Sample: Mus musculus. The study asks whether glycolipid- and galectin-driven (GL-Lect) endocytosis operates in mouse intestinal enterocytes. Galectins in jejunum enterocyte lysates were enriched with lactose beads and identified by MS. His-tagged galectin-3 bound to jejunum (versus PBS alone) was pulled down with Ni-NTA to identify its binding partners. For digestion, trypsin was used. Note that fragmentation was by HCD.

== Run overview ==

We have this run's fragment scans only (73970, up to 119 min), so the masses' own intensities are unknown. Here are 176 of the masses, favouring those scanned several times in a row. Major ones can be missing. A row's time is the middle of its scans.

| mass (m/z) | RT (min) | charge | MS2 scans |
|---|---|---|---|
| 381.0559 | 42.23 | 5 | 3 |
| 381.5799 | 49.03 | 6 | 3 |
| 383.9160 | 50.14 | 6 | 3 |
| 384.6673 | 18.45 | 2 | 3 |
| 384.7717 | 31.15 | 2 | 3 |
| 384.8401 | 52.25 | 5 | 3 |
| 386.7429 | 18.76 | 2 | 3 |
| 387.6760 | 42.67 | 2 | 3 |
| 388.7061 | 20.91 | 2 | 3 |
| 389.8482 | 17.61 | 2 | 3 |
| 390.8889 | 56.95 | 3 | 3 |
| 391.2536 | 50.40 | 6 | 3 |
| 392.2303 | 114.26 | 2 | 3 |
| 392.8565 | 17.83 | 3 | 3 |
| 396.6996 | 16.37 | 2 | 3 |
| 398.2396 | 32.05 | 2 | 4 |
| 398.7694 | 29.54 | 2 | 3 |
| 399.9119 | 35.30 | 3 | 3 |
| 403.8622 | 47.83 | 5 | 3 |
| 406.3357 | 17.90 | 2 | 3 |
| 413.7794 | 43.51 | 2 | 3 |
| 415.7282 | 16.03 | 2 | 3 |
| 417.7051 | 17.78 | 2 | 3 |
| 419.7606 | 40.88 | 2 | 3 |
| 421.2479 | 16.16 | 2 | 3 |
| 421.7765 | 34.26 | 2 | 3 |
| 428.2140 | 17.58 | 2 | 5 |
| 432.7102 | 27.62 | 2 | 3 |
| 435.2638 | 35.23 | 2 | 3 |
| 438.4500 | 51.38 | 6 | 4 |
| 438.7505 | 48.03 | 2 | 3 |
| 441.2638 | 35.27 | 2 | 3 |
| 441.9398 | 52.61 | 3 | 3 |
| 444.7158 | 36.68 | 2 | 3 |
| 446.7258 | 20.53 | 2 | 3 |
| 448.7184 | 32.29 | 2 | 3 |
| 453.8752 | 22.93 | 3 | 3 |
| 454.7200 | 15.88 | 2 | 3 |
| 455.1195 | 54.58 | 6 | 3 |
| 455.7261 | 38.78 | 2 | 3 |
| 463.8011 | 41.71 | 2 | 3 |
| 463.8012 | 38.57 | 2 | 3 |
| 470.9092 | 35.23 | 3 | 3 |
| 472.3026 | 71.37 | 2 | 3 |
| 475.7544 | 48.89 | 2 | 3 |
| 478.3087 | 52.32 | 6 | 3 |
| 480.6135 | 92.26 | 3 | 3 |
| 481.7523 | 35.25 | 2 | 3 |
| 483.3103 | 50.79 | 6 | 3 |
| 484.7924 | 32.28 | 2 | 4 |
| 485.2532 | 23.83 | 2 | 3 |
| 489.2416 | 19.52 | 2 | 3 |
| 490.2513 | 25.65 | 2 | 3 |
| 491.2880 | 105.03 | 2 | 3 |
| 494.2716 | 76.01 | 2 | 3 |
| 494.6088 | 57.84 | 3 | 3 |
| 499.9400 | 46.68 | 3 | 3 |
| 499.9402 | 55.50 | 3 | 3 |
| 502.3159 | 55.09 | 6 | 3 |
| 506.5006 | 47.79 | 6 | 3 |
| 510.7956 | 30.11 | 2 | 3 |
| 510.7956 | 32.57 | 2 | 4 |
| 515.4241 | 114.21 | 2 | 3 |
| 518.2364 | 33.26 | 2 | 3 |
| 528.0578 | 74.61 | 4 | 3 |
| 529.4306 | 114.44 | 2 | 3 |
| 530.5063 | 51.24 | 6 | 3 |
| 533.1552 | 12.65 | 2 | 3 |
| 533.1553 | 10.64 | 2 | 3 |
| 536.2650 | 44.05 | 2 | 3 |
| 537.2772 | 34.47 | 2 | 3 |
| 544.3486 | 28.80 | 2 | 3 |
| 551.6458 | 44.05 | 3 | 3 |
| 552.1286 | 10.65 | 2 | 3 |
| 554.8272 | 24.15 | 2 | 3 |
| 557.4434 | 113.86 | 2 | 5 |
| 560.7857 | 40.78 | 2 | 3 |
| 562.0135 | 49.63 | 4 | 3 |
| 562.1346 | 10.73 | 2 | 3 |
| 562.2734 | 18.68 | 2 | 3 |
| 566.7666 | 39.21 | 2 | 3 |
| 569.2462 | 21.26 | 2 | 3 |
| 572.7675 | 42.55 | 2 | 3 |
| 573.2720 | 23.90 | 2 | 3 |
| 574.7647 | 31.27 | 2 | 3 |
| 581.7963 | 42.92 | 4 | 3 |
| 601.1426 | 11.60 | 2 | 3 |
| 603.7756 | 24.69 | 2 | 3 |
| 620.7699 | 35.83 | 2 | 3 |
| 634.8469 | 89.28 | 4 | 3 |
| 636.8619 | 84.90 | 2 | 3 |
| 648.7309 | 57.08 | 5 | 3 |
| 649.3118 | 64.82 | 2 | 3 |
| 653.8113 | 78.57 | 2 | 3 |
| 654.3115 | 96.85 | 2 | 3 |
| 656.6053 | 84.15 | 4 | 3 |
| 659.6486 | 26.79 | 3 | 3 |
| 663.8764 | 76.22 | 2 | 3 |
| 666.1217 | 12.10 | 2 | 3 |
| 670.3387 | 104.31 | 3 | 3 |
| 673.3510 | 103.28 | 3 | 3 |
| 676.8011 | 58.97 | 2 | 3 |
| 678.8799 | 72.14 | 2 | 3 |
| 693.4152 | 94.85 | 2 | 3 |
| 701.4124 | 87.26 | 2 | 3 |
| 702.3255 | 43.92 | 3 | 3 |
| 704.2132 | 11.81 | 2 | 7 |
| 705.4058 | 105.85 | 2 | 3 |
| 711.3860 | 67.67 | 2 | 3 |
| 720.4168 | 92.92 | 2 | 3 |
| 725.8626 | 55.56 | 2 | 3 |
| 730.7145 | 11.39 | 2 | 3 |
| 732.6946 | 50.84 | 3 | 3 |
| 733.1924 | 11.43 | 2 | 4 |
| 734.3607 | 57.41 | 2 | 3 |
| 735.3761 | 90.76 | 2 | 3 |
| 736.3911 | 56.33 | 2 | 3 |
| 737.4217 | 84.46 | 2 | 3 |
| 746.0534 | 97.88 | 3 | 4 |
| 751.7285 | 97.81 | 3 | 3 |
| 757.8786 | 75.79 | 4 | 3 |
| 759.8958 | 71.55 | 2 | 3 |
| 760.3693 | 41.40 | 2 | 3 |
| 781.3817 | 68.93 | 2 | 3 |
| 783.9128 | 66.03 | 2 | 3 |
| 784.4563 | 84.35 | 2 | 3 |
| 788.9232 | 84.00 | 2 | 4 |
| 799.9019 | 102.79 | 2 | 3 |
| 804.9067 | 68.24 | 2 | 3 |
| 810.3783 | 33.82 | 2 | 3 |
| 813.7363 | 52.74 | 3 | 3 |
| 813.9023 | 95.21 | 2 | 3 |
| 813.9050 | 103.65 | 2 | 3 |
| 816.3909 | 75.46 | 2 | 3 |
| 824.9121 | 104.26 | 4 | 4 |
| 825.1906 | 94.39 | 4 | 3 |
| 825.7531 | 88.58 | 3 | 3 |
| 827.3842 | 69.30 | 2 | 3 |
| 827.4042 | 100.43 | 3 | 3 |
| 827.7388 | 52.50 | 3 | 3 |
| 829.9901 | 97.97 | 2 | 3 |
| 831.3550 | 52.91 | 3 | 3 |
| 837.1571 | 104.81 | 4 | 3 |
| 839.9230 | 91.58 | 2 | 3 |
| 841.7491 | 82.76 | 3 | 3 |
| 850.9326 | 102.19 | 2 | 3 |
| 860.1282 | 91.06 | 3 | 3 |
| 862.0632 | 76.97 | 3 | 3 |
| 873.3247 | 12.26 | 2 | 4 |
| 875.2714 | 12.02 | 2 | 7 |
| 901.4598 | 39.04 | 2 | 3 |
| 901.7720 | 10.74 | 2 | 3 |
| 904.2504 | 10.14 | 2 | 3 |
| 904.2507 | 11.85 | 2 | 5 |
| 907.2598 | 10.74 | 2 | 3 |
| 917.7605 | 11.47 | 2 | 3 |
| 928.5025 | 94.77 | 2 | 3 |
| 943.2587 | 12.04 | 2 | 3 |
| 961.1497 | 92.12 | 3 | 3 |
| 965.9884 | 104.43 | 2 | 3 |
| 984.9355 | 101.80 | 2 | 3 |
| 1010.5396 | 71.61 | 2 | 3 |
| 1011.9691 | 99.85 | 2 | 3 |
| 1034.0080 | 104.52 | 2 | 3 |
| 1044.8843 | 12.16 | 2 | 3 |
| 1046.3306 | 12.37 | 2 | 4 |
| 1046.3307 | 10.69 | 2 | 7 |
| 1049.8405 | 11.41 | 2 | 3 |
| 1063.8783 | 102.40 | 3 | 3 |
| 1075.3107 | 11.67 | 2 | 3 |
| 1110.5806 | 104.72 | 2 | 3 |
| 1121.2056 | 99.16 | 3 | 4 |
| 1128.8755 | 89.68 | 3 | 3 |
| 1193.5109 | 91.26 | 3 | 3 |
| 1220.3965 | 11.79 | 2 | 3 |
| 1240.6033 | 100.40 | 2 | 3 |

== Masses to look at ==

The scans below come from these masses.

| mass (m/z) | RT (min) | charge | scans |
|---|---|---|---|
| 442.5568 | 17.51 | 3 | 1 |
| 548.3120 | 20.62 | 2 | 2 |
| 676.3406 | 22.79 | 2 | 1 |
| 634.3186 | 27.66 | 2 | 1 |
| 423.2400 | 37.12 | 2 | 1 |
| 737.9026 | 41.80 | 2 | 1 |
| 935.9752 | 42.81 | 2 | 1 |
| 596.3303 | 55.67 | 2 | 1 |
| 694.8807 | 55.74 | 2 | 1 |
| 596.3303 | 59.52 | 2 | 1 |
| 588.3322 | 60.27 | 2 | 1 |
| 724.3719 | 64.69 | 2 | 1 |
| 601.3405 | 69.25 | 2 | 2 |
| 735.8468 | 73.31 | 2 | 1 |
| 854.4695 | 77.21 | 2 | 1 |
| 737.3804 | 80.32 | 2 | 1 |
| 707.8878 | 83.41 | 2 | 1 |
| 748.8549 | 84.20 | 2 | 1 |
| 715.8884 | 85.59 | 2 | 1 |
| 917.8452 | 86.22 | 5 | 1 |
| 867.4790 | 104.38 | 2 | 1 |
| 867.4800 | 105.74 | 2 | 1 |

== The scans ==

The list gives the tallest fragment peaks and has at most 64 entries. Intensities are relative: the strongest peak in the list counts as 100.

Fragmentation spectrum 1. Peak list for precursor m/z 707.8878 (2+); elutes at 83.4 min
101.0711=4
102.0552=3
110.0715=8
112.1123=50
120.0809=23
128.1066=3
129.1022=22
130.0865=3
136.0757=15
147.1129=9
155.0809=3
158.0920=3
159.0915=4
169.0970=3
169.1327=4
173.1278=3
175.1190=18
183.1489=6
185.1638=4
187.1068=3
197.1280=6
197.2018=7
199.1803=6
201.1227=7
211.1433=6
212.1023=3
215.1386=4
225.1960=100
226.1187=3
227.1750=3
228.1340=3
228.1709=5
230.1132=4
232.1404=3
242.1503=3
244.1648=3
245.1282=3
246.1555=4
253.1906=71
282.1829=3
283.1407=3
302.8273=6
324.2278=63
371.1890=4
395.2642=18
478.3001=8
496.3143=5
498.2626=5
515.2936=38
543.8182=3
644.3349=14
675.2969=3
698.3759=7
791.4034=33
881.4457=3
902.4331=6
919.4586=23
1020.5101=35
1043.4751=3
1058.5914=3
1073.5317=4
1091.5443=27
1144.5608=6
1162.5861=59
Top hit: [Delta:H(2)C(2)]-ILAATQFEPTAAR
Estimated probability: 80%
Ion assignments:
- imm. Q, 101.0711
- imm. E, 102.0552
- a1, 112.1123
- imm. F, 120.0809
- y1-NH3, 158.0920
- y1, 175.1190
- internal-TQ-H2O, 212.1023
- a2, 225.1960
- internal-TQ, 230.1132
- y2, 246.1555
- b2, 253.1906
- b3, 324.2278
- b4, 395.2642
- b5-H2O, 478.3001
- b5, 496.3143
- y5-NH3, 498.2626
- y5, 515.2936
- y6, 644.3349
- y7, 791.4034
- y8-NH3, 902.4331
- y8, 919.4586
- y9, 1020.5101
- y10-H2O, 1073.5317
- y10, 1091.5443
- y11, 1162.5861

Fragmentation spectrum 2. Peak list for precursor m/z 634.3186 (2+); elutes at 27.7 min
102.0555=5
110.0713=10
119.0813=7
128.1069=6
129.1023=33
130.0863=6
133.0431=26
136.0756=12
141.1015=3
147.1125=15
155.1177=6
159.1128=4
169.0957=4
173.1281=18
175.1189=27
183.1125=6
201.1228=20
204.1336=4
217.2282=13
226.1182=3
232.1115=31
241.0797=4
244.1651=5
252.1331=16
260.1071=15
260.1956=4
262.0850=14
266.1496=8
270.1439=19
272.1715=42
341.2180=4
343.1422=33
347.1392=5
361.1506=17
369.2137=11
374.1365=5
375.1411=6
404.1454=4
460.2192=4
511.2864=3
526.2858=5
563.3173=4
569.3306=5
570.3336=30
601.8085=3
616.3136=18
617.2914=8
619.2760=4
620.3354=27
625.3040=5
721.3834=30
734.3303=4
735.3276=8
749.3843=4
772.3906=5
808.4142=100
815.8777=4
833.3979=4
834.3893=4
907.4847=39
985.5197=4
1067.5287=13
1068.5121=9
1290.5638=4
Top hit: VTC[Carbamidomethyl]VSTGSTTVR
Estimated probability: 99%
Ion assignments:
- imm. C(cam), 133.0431
- a2, 173.1281
- y1, 175.1189
- b2-H2O, 183.1125
- b2, 201.1228
- internal-C[Carbamidomethyl]V-CO, 232.1115
- internal-C[Carbamidomethyl]V, 260.1071
- internal-TC[Carbamidomethyl], 262.0850
- b3-H2O, 343.1422
- internal-C[Carbamidomethyl]VS, 347.1392
- b3, 361.1506
- b4, 460.2192
- y5, 563.3173
- y6, 620.3354
- y7, 721.3834
- y8, 808.4142
- y9, 907.4847

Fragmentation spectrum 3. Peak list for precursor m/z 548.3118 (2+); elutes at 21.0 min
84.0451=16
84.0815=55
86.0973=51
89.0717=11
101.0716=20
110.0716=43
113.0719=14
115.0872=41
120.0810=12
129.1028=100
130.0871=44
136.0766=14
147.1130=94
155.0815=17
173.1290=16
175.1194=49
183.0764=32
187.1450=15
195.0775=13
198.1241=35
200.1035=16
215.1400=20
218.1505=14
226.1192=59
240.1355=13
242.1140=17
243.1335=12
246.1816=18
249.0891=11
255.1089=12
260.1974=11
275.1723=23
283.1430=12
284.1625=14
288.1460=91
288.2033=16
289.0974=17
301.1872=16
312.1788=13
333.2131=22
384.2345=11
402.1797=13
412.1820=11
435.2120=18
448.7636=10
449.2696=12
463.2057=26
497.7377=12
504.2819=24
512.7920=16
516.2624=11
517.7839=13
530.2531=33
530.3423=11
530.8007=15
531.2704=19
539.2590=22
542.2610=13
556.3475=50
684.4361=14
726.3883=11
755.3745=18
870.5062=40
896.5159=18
Top hit: no confident match

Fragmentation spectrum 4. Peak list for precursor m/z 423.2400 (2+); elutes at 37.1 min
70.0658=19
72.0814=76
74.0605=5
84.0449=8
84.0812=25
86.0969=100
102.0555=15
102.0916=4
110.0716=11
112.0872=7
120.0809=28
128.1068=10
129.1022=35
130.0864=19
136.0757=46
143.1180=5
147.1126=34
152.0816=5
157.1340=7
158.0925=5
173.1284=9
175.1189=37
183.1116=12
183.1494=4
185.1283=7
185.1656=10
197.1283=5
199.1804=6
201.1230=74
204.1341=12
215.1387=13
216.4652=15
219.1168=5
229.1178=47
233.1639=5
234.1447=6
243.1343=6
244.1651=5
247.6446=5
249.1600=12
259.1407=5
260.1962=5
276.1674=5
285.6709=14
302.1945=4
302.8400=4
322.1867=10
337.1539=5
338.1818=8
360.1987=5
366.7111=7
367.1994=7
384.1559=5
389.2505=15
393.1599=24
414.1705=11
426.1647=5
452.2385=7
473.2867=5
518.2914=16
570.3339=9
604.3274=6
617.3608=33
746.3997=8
Top hit: VEVELTR
Estimated probability: 95%
Ion assignments:
- imm. V, 72.0814
- imm. T, 74.0605
- imm. E-H2O, 84.0449
- imm. L/I, 86.0969
- imm. E, 102.0555
- imm. R-NH3, 112.0872
- y1-NH3, 158.0925
- y1, 175.1189
- internal-LT-H2O, 197.1283
- a2, 201.1230
- internal-LT, 215.1387
- b2, 229.1178
- internal-EL, 243.1343
- y2-NH3, 259.1407
- y2, 276.1674
- y3, 389.2505
- y4, 518.2914
- y5, 617.3608
- y6, 746.3997

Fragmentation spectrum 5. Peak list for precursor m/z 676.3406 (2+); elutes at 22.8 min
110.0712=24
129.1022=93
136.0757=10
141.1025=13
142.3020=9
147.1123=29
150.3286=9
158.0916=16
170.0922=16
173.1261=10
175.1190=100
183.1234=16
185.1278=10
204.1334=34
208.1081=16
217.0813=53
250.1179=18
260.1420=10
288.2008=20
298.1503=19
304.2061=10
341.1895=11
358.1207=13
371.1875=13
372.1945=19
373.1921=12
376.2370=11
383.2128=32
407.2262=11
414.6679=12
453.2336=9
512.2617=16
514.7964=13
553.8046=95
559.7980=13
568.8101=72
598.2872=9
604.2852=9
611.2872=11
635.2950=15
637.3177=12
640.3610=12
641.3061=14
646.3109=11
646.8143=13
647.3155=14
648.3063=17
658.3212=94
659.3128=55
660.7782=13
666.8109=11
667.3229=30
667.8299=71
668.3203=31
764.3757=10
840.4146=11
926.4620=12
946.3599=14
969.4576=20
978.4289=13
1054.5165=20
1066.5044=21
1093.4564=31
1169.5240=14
Top hit: [Delta:H(2)C(2)]-RDQALTEEHAR
Estimated probability: 80%
Ion assignments:
- imm. H, 110.0712
- y1-NH3, 158.0916
- y1, 175.1190
- b1, 183.1234
- b2, 298.1503
- y3, 383.2128
- y4, 512.2617
- y5, 641.3061
- parent-H2O 2+, 667.3229
- parent-NH3 2+, 667.8299
- b7, 840.4146
- y8, 926.4620
- b8, 969.4576
- y9, 1054.5165

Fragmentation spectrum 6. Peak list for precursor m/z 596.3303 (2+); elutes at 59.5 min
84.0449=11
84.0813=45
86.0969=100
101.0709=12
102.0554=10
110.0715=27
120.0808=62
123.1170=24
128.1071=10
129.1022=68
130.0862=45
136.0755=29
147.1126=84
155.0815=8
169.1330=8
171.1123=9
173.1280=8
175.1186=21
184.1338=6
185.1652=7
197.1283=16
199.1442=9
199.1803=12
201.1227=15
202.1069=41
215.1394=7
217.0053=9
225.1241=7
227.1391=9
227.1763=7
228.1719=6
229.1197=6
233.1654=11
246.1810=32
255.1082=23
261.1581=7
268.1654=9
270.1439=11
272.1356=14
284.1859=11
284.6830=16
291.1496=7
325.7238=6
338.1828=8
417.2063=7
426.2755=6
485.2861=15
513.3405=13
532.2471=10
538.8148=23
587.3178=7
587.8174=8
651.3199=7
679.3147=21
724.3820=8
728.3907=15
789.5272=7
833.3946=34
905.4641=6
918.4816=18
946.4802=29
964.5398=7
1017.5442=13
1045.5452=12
Top hit: DRP[Oxidation]FFPGLVK
Estimated probability: 75%
Ion assignments:
- imm. K-NH3, 84.0813
- imm. L/I, 86.0969
- imm. F, 120.0808
- y1-H2O, 129.1022
- y1-NH3, 130.0862
- y1, 147.1126
- internal-PG, 155.0815
- internal-GL, 171.1123
- y2-H2O, 228.1719
- y2, 246.1810
- b2-NH3, 255.1082
- internal-PGL, 268.1654
- b2, 272.1356
- b7 2+, 417.2063
- y5, 513.3405
- b4, 532.2471
- y9 2+, 538.8148
- parent-H2O 2+, 587.3178
- parent-NH3 2+, 587.8174
- a5, 651.3199
- b5, 679.3147
- b7, 833.3946
- a8, 918.4816
- b8, 946.4802
- a9, 1017.5442
- b9, 1045.5452

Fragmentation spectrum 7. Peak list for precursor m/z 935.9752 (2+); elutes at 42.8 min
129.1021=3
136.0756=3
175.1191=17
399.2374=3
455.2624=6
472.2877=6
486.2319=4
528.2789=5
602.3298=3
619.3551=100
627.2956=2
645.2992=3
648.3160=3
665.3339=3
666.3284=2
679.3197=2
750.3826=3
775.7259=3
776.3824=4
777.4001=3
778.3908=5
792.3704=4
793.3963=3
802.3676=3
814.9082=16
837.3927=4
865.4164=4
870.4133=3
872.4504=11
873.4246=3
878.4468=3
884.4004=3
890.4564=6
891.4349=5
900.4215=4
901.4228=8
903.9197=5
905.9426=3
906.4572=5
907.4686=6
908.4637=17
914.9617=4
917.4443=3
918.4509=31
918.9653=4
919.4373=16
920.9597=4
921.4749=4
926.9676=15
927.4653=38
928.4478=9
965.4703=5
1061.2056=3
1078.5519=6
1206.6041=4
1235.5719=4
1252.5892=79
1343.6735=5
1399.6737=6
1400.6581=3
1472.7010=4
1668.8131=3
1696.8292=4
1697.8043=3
Top hit: IEREHQISSGDFPSLR
Estimated probability: 99%
Ion assignments:
- y1, 175.1191
- b3, 399.2374
- y4-NH3, 455.2624
- y4, 472.2877
- b4, 528.2789
- y5-NH3, 602.3298
- y5, 619.3551
- b5-NH3, 648.3160
- b5, 665.3339
- b14 2+, 792.3704
- b6, 793.3963
- y14 2+, 814.9082
- y15-H2O 2+, 870.4133
- y8, 878.4468
- parent-H2O 2+, 926.9676
- parent-NH3 2+, 927.4653
- y9, 965.4703
- y10, 1078.5519
- y11, 1206.6041
- b11-NH3, 1235.5719
- b11, 1252.5892
- y12, 1343.6735
- b12, 1399.6737
- y13, 1472.7010
- b15, 1696.8292

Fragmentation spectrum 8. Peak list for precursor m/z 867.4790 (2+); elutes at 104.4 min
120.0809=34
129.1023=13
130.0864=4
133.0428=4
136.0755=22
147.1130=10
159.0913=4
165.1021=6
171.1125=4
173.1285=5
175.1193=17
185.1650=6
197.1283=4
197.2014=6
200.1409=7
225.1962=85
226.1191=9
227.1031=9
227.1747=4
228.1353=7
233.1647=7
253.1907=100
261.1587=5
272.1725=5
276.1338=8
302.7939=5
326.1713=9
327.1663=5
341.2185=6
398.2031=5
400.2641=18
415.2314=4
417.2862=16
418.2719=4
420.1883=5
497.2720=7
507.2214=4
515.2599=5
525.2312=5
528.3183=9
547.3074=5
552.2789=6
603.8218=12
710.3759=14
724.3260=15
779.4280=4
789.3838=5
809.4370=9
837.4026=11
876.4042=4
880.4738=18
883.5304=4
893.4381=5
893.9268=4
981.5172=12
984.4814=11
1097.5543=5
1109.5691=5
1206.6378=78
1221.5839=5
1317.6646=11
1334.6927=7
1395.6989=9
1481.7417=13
Top hit: [Delta:H(2)C(2)]-ILFQPQTAVYESLAK
Estimated probability: 80%
Ion assignments:
- imm. F, 120.0809
- y1-H2O, 129.1023
- y1-NH3, 130.0864
- imm. Y, 136.0755
- y1, 147.1130
- internal-AV, 171.1125
- y2-H2O, 200.1409
- a2, 225.1962
- internal-QP, 226.1191
- internal-LF-CO, 233.1647
- b2, 253.1907
- internal-LF, 261.1587
- internal-FQ, 276.1338
- internal-PQT, 327.1663
- internal-PQTA, 398.2031
- b3, 400.2641
- y4, 418.2719
- internal-PQTAV, 497.2720
- b4, 528.3183
- y5, 547.3074
- y11 2+, 603.8218
- y6, 710.3759
- y7, 809.4370
- y8, 880.4738
- y9, 981.5172
- y10, 1109.5691
- y11, 1206.6378
- y12-NH3, 1317.6646
- y12, 1334.6927
- y13, 1481.7417

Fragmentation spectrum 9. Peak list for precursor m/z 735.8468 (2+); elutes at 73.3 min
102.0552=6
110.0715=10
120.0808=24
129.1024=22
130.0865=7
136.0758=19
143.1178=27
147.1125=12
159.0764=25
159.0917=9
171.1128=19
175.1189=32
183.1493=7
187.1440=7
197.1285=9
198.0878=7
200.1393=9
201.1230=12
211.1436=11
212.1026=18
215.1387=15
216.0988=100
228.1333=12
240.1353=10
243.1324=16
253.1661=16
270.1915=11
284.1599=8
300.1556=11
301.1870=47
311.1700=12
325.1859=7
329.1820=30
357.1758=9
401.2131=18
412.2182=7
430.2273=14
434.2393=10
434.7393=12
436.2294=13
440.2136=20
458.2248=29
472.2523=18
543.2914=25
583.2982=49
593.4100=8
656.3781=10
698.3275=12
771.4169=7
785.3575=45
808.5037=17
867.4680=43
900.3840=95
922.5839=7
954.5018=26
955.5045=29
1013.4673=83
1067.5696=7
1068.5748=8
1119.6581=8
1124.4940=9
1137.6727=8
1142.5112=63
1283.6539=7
Top hit: TGGLEIDSDFGGFR
Estimated probability: 99%
Ion assignments:
- imm. E, 102.0552
- imm. F, 120.0808
- internal-GL-CO, 143.1178
- b2, 159.0764
- internal-GL, 171.1128
- y1, 175.1189
- b3-H2O, 198.0878
- internal-LE-CO, 215.1387
- b3, 216.0988
- internal-GGL, 228.1333
- internal-LE, 243.1324
- internal-GLE, 300.1556
- a4, 301.1870
- b4-H2O, 311.1700
- b4, 329.1820
- internal-GGLE, 357.1758
- a5, 430.2273
- y4, 436.2294
- b5-H2O, 440.2136
- b5, 458.2248
- y5, 583.2982
- y6, 698.3275
- y7, 785.3575
- y8, 900.3840
- y9, 1013.4673
- y10-H2O, 1124.4940
- y10, 1142.5112
Looks chimeric with: LRPLLSQLGGTLSPNLAAPER (3+), giving b2 270.1915, y3 401.2131, y4 472.2523, y5 543.2914, b5 593.4100, b7 808.5037, y8 867.4680, y9 954.5018

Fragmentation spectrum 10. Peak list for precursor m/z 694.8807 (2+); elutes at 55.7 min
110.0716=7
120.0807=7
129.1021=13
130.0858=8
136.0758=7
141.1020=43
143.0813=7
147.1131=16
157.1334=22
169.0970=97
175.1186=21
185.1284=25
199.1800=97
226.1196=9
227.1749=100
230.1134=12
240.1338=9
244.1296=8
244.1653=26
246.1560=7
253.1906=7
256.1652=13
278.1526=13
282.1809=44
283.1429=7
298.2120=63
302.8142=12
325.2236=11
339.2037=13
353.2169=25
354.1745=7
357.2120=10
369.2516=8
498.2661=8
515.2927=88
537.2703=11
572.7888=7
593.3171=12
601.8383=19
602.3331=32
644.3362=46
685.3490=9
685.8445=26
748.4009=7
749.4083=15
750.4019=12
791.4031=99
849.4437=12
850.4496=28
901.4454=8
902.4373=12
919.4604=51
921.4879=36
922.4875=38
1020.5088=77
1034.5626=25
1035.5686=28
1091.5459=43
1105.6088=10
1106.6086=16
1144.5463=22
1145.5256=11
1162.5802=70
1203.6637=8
Top hit: ILAATQFEPTAAR
Estimated probability: 99%
Ion assignments:
- imm. F, 120.0807
- internal-AA, 143.0813
- y1, 175.1186
- a2, 199.1800
- internal-AAT-H2O, 226.1196
- b2, 227.1749
- internal-TQ, 230.1134
- internal-AAT, 244.1296
- y2, 246.1560
- internal-LAA, 256.1652
- b3, 298.2120
- internal-LAAT, 357.2120
- b4, 369.2516
- y5-NH3, 498.2661
- y5, 515.2927
- y10-H2O 2+, 537.2703
- y11-H2O 2+, 572.7888
- y6, 644.3362
- y7, 791.4031
- y8-H2O, 901.4454
- y8-NH3, 902.4373
- y8, 919.4604
- y9, 1020.5088
- y10, 1091.5459
- y11, 1162.5802
Looks chimeric with: LAPALATGNTVVMK (2+), giving y1 147.1131, b2 185.1284, y2 278.1526, b3 282.1809, b4 353.2169, y7 748.4009, y8 849.4437

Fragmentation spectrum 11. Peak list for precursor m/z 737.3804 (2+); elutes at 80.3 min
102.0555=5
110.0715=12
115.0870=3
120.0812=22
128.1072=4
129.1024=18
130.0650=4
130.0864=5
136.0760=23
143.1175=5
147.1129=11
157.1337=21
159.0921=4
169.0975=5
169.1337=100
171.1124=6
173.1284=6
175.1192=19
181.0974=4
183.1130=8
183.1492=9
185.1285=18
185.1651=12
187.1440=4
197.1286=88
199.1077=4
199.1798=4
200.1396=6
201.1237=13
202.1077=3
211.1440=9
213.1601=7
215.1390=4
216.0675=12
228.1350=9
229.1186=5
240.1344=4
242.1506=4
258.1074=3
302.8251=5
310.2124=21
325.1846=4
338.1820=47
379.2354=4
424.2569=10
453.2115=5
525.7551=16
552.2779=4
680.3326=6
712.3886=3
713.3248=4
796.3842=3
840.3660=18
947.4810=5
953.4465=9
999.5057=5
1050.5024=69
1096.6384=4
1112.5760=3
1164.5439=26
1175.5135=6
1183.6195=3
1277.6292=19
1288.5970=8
Top hit: [Delta:H(2)C(2)]-AVLNPLC[Carbamidomethyl]QVDYR
Estimated probability: 80%
Ion assignments:
- imm. Y, 136.0760
- a2, 169.1337
- y1, 175.1192
- internal-PL-CO, 183.1492
- internal-VL-CO, 185.1651
- b2, 197.1286
- internal-LN-CO, 200.1396
- internal-PL, 211.1440
- internal-VL, 213.1601
- internal-LN, 228.1350
- b3, 310.2124
- internal-LNP, 325.1846
- y2, 338.1820
- b4, 424.2569
- y3, 453.2115
- y8 2+, 525.7551
- y4, 552.2779
- y5, 680.3326
- internal-PLC[Carbamidomethyl]QVD, 713.3248
- y6, 840.3660
- y7, 953.4465
- y8, 1050.5024
- y9, 1164.5439
- y10, 1277.6292

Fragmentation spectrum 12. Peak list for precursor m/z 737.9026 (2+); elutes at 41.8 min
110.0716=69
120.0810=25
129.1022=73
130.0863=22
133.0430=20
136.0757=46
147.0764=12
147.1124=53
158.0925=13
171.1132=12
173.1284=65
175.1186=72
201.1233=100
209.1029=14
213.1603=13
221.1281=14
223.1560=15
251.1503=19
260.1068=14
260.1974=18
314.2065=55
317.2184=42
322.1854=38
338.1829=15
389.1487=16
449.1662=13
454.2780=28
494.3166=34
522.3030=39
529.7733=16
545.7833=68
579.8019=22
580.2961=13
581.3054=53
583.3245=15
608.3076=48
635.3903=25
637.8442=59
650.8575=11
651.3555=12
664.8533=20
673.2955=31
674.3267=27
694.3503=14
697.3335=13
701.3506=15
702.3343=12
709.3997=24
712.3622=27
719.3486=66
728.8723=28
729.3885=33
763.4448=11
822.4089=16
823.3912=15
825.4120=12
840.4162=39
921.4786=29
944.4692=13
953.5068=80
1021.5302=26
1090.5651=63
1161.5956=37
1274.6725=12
Top hit: SLLAHLQEEHGLK
Estimated probability: 99%
Ion assignments:
- imm. H, 110.0716
- y1-H2O, 129.1022
- y1-NH3, 130.0863
- y1, 147.1124
- internal-GL, 171.1132
- a2, 173.1284
- b2, 201.1233
- internal-AH, 209.1029
- internal-HL-CO, 223.1560
- internal-HL, 251.1503
- y2, 260.1974
- b3, 314.2065
- y3, 317.2184
- internal-LAH, 322.1854
- y4, 454.2780
- b5, 522.3030
- y9 2+, 545.7833
- b10 2+, 579.8019
- y10 2+, 581.3054
- y5, 583.3245
- b11 2+, 608.3076
- b6, 635.3903
- y11 2+, 637.8442
- b12 2+, 664.8533
- y6-H2O, 694.3503
- y6, 712.3622
- parent-NH3 2+, 729.3885
- b7, 763.4448
- y7-H2O, 822.4089
- y7-NH3, 823.3912
- y7, 840.4162
- y8, 953.5068
- b9, 1021.5302
- y9, 1090.5651
- y10, 1161.5956
- y11, 1274.6725

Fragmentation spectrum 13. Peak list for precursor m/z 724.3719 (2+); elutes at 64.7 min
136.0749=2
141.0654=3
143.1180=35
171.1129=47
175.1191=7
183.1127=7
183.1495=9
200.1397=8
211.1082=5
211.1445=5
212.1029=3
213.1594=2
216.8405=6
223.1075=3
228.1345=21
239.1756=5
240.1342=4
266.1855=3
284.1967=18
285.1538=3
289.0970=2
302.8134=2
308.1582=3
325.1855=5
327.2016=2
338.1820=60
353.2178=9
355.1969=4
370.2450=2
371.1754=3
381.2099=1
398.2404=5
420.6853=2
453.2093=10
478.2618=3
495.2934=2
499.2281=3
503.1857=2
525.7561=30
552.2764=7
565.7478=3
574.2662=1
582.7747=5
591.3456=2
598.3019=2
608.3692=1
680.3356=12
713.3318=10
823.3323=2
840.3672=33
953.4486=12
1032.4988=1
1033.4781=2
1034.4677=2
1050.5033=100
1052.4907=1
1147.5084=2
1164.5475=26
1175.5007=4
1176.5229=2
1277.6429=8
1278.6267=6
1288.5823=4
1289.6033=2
Top hit: AVLNPLC[Carbamidomethyl]QVDYR
Estimated probability: 99%
Ion assignments:
- imm. Y, 136.0749
- a2, 143.1180
- b2, 171.1129
- y1, 175.1191
- internal-PL-CO, 183.1495
- internal-LN-CO, 200.1397
- internal-PL, 211.1445
- internal-NP, 212.1029
- internal-VL, 213.1594
- internal-LN, 228.1345
- b3-H2O, 266.1855
- b3, 284.1967
- internal-C[Carbamidomethyl]Q, 289.0970
- internal-LNP, 325.1855
- internal-VLN, 327.2016
- y2, 338.1820
- a4, 370.2450
- internal-PLC[Carbamidomethyl], 371.1754
- b4-NH3, 381.2099
- b4, 398.2404
- y6 2+, 420.6853
- y3, 453.2093
- b5-NH3, 478.2618
- b5, 495.2934
- y8 2+, 525.7561
- y4, 552.2764
- y9-NH3 2+, 574.2662
- y9 2+, 582.7747
- b6-NH3, 591.3456
- internal-PLC[Carbamidomethyl]QV, 598.3019
- y5, 680.3356
- internal-PLC[Carbamidomethyl]QVD, 713.3318
- y6-NH3, 823.3323
- y6, 840.3672
- y7, 953.4486
- y8-H2O, 1032.4988
- y8-NH3, 1033.4781
- y8, 1050.5033
- y9, 1164.5475

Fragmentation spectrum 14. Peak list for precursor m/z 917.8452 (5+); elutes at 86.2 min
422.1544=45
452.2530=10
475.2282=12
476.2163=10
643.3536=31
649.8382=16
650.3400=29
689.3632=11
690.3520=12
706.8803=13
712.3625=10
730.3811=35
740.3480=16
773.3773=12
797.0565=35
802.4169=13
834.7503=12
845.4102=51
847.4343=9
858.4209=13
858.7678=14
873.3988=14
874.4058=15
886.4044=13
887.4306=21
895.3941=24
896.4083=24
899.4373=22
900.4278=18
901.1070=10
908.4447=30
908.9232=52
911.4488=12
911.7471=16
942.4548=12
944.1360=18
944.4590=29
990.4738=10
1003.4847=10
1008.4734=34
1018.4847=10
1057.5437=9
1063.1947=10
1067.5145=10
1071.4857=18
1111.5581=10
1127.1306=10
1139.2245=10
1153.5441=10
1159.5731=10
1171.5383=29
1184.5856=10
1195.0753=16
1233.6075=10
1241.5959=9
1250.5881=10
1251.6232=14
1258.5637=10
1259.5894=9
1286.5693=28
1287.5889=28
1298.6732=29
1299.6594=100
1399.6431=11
Top hit: no reliable match

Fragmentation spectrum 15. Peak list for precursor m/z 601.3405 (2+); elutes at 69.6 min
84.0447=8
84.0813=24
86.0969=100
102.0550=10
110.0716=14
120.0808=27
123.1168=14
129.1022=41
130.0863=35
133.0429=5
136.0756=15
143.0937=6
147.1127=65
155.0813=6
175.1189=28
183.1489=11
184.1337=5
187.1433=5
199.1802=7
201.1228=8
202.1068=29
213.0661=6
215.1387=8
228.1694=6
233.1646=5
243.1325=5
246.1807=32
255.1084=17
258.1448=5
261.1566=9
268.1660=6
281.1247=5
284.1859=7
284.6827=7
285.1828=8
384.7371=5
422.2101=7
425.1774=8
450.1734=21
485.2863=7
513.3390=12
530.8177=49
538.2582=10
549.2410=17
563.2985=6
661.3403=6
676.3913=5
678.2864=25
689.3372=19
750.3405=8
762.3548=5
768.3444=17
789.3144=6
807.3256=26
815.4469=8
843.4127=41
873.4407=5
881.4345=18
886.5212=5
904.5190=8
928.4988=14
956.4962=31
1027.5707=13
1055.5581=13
Top hit: [Delta:H(2)C(2)]-DRPFFPGLVK
Estimated probability: 80%
Ion assignments:
- imm. K-NH3, 84.0813
- imm. L/I, 86.0969
- imm. F, 120.0808
- y1-H2O, 129.1022
- y1-NH3, 130.0863
- y1, 147.1127
- internal-PG, 155.0813
- y2-H2O, 228.1694
- y2, 246.1807
- internal-PGL, 268.1660
- b2-NH3, 281.1247
- b7 2+, 422.2101
- y5, 513.3390
- y9 2+, 530.8177
- a5, 661.3403
- b5, 689.3372
- b7, 843.4127
- y8, 904.5190
- a8, 928.4988
- b8, 956.4962
- a9, 1027.5707
- b9, 1055.5581

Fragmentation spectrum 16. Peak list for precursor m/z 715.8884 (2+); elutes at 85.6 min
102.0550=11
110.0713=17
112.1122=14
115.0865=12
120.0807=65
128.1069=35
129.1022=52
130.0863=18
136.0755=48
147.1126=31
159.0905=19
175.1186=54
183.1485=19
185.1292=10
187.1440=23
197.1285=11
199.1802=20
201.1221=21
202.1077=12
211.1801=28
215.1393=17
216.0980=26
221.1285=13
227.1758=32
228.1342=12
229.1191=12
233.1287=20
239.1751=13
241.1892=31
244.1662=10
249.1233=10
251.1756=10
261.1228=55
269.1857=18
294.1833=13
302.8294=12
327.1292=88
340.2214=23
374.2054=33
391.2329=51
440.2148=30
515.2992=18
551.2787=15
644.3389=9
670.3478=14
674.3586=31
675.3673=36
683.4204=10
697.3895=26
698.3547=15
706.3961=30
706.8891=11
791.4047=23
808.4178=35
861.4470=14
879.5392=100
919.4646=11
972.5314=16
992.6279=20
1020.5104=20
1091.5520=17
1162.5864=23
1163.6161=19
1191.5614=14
Relative to scan 10, the neutral mass is about 42.02 Da heavier. The peaks in common include scan 10's y1, y5, y6, y7, y8, y9, y10 and y11. Shifted by that mass: that scan's b2 to 269.1857, b3 to 340.2214.
Top hit: [Acetyl]-ILAATQFEPTAAR
Estimated probability: 75%
Ion assignments:
- imm. E, 102.0550
- imm. F, 120.0807
- a1, 128.1069
- y1, 175.1186
- a2, 241.1892
- b2-H2O, 251.1756
- b2, 269.1857
- b3, 340.2214
- y5, 515.2992
- y6, 644.3389
- parent-H2O 2+, 706.8891
- y7, 791.4047
- y8, 919.4646
- y9, 1020.5104
- y10, 1091.5520
- y11, 1162.5864

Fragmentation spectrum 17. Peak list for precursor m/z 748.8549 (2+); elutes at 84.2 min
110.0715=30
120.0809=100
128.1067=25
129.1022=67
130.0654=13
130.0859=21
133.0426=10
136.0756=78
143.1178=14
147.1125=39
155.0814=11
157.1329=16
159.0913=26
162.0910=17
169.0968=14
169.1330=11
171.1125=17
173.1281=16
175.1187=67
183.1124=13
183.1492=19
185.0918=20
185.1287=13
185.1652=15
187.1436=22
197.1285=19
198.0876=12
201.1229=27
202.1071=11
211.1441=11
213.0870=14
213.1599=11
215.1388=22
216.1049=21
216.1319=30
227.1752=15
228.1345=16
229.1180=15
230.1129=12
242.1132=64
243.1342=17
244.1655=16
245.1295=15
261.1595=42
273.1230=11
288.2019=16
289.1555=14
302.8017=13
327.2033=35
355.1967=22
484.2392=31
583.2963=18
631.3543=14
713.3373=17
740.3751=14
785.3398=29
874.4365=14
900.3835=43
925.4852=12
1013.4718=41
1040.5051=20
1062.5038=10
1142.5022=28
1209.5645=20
Against scan 9, this peptide measures about 26.02 Da heavier. Shared peaks include scan 9's y1, y5, y8, y9 and y10. Moved by the same mass: that scan's b2 to 185.0918, b3 to 242.1132, b4 to 355.1967, b5 to 484.2392.
Top hit: [Delta:H(2)C(2)]-TGGLEIDSDFGGFR
Estimated probability: 90%
Ion assignments:
- imm. F, 120.0809
- y1, 175.1187
- b2, 185.0918
- internal-GGL, 228.1345
- b3, 242.1132
- a4, 327.2033
- b4, 355.1967
- b5, 484.2392
- y5, 583.2963
- y8, 900.3835
- y9, 1013.4718
- y10, 1142.5022

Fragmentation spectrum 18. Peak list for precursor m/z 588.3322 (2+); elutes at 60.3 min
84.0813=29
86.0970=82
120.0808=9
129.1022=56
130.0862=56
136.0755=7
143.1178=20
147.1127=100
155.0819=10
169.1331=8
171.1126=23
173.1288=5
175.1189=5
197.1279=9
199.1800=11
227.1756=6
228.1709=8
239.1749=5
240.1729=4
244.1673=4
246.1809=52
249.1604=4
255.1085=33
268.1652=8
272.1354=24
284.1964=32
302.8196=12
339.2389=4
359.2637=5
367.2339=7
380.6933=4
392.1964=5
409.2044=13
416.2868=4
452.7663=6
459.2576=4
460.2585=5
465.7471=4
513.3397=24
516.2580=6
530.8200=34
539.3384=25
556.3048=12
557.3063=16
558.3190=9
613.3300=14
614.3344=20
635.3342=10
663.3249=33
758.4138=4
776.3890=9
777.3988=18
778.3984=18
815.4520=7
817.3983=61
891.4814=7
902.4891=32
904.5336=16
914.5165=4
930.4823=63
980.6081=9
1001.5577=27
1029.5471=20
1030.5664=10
Top hit: DRPFFPGLVK
Estimated probability: 99%
Ion assignments:
- imm. K-NH3, 84.0813
- imm. L/I, 86.0970
- imm. F, 120.0808
- y1-H2O, 129.1022
- y1-NH3, 130.0862
- internal-GL-CO, 143.1178
- y1, 147.1127
- internal-PG, 155.0819
- internal-GL, 171.1126
- y2-H2O, 228.1709
- y2, 246.1809
- b2-NH3, 255.1085
- internal-PGL, 268.1652
- b2, 272.1354
- y3, 359.2637
- internal-PGLV, 367.2339
- b6 2+, 380.6933
- internal-PFF, 392.1964
- b7 2+, 409.2044
- y4, 416.2868
- y8 2+, 452.7663
- b8 2+, 465.7471
- y5, 513.3397
- b4, 516.2580
- y9 2+, 530.8200
- a5, 635.3342
- b5, 663.3249
- b7, 817.3983
- a8, 902.4891
- y8, 904.5336
- b8, 930.4823
- a9, 1001.5577
- b9, 1029.5471

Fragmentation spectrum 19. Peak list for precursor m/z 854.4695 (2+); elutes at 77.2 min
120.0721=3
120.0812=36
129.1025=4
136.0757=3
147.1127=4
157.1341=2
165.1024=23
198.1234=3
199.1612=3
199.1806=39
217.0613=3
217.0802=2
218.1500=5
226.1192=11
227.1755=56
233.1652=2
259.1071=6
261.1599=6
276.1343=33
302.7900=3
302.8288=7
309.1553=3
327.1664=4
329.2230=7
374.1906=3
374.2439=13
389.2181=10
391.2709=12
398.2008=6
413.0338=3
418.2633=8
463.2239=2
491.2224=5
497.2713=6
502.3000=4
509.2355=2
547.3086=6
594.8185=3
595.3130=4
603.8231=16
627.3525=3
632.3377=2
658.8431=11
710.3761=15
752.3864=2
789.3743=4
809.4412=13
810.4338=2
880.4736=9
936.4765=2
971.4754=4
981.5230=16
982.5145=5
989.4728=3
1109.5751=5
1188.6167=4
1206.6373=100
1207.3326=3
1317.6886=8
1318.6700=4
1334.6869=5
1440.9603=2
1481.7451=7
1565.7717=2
Top hit: ILFQPQTAVYESLAK
Estimated probability: 99%
Ion assignments:
- imm. F, 120.0812
- y1-H2O, 129.1025
- imm. Y, 136.0757
- y1, 147.1127
- internal-QP-CO, 198.1234
- a2, 199.1806
- internal-ES, 217.0802
- y2, 218.1500
- internal-QP, 226.1192
- b2, 227.1755
- internal-LF-CO, 233.1652
- internal-LF, 261.1599
- internal-FQ, 276.1343
- internal-PQT-H2O, 309.1553
- internal-PQT, 327.1664
- b3, 374.2439
- internal-LFQ, 389.2181
- internal-PQTA, 398.2008
- y4, 418.2633
- internal-PQTAV, 497.2713
- b4, 502.3000
- y5, 547.3086
- y11-H2O 2+, 594.8185
- y11-NH3 2+, 595.3130
- y11 2+, 603.8231
- y12-H2O 2+, 658.8431
- y6, 710.3761
- y7, 809.4412
- y8, 880.4736
- y9, 981.5230
- y10, 1109.5751
- y11-H2O, 1188.6167
- y11, 1206.6373
- y12, 1334.6869
- y13, 1481.7451

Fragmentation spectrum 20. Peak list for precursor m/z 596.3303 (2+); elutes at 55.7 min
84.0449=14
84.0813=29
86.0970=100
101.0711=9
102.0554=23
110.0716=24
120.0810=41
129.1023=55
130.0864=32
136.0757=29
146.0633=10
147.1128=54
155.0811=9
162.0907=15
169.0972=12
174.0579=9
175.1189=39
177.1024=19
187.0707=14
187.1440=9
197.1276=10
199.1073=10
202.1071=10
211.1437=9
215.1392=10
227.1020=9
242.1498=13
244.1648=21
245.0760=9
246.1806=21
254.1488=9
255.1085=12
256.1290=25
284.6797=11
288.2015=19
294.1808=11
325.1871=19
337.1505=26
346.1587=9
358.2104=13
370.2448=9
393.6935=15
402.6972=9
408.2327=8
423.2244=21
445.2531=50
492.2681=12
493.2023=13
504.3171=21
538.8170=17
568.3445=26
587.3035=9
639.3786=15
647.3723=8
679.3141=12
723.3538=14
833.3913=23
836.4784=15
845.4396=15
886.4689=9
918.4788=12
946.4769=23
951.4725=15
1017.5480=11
Top hit: DRP[Oxidation]FFPGLVK
Estimated probability: 40%
Alternative assignments: DRPFFP[Oxidation]GLVK (confidence 35%)
Localization is not certain.
Ion assignments (top candidate):
- imm. K-NH3, 84.0813
- imm. L/I, 86.0970
- imm. F, 120.0810
- y1-H2O, 129.1023
- y1-NH3, 130.0864
- y1, 147.1128
- y2, 246.1806
- b2-NH3, 255.1085
- y9 2+, 538.8170
- b5, 679.3141
- b7, 833.3913
- a8, 918.4788
- b8, 946.4769

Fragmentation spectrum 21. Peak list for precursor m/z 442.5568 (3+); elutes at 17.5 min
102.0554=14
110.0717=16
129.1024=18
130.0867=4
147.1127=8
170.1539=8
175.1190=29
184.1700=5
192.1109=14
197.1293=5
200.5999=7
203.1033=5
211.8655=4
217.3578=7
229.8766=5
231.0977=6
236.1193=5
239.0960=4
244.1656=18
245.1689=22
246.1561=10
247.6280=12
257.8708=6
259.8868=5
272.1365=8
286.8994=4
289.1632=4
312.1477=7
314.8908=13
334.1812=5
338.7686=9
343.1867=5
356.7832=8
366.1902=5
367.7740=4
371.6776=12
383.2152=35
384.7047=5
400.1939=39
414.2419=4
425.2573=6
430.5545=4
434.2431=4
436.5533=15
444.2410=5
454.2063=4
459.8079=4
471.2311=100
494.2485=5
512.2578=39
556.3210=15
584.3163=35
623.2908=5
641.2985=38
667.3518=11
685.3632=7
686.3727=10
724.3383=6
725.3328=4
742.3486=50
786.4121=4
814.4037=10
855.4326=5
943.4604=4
Top hit: RDQALTEEHAR
Estimated probability: 99%
Ion assignments:
- imm. E, 102.0554
- imm. H, 110.0717
- y1, 175.1190
- y3 2+, 192.1109
- b3 2+, 200.5999
- internal-TE-CO, 203.1033
- internal-TE, 231.0977
- b4 2+, 236.1193
- y2, 246.1561
- y4-H2O 2+, 247.6280
- b2, 272.1365
- y5-H2O 2+, 312.1477
- b6-H2O 2+, 334.1812
- b6 2+, 343.1867
- y3-NH3, 366.1902
- y6 2+, 371.6776
- y3, 383.2152
- b3, 400.1939
- parent-H2O 3+, 436.5533
- b4-NH3, 454.2063
- b4, 471.2311
- y4-H2O, 494.2485
- y4, 512.2578
- a5, 556.3210
- b5, 584.3163
- y5-H2O, 623.2908
- y5, 641.2985
- b6-H2O, 667.3518
- b6, 685.3632
- y6-H2O, 724.3383
- y6, 742.3486
- a7, 786.4121
- b7, 814.4037
- y7, 855.4326

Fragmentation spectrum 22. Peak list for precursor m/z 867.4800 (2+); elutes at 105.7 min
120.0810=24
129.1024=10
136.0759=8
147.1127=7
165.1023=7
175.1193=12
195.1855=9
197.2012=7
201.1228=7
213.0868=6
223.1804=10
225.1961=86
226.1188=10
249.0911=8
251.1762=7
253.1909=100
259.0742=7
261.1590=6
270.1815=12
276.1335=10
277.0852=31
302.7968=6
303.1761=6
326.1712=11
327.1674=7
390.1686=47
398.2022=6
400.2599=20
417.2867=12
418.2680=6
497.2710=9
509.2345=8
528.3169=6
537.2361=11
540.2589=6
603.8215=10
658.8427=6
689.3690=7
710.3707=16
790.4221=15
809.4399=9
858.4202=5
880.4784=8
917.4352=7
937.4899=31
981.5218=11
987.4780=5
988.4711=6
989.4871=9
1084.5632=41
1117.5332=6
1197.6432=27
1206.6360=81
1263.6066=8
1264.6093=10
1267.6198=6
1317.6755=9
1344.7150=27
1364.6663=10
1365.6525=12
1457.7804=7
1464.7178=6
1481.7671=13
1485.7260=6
Against scan 19, the neutral mass is about 26.02 Da heavier. Recurring here: that scan's y4, y6, y7, y8, y9, y11, y11 2+ and y13. Moved by the same mass: scan 19's b2 to 253.1909, b3 to 400.2599, b4 to 528.3169.
Top hit: [Delta:H(2)C(2)]-ILFQPQTAVYESLAK
Estimated probability: 80%
Ion assignments:
- imm. F, 120.0810
- y1-H2O, 129.1024
- imm. Y, 136.0759
- y1, 147.1127
- y2-NH3, 201.1228
- a2, 225.1961
- internal-QP, 226.1188
- b2, 253.1909
- internal-LF, 261.1590
- internal-FQ, 276.1335
- internal-PQT, 327.1674
- internal-PQTA, 398.2022
- b3, 400.2599
- y4, 418.2680
- internal-PQTAV, 497.2710
- b4, 528.3169
- y11 2+, 603.8215
- y12-H2O 2+, 658.8427
- y6, 710.3707
- y7, 809.4399
- y8, 880.4784
- y9, 981.5218
- y11, 1206.6360
- y12-NH3, 1317.6755
- y13, 1481.7671

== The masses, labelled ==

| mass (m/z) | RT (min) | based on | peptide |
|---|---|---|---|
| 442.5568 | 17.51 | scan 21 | RDQALTEEHAR |
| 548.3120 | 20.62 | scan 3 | unknown |
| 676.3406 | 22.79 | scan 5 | [Delta:H(2)C(2)]-RDQALTEEHAR (uncertain) |
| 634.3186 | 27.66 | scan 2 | VTC[Carbamidomethyl]VSTGSTTVR |
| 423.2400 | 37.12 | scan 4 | VEVELTR |
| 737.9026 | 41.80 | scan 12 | SLLAHLQEEHGLK |
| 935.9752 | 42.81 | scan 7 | IEREHQISSGDFPSLR |
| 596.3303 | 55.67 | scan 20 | DRP[Oxidation]FFPGLVK (only a guess) |
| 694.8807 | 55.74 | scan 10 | ILAATQFEPTAAR |
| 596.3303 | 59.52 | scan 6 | DRP[Oxidation]FFPGLVK (uncertain) |
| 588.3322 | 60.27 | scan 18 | DRPFFPGLVK |
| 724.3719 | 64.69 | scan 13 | AVLNPLC[Carbamidomethyl]QVDYR |
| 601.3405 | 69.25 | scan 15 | [Delta:H(2)C(2)]-DRPFFPGLVK (uncertain) |
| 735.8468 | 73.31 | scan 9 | TGGLEIDSDFGGFR |
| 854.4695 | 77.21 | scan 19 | ILFQPQTAVYESLAK |
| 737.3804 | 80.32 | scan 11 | [Delta:H(2)C(2)]-AVLNPLC[Carbamidomethyl]QVDYR (uncertain) |
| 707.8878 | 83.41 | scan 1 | [Delta:H(2)C(2)]-ILAATQFEPTAAR (uncertain) |
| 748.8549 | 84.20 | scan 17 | [Delta:H(2)C(2)]-TGGLEIDSDFGGFR |
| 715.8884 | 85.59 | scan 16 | [Acetyl]-ILAATQFEPTAAR (uncertain) |
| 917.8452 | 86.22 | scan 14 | unknown |
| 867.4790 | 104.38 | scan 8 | [Delta:H(2)C(2)]-ILFQPQTAVYESLAK (uncertain) |
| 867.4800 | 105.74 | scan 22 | [Delta:H(2)C(2)]-ILFQPQTAVYESLAK (uncertain) |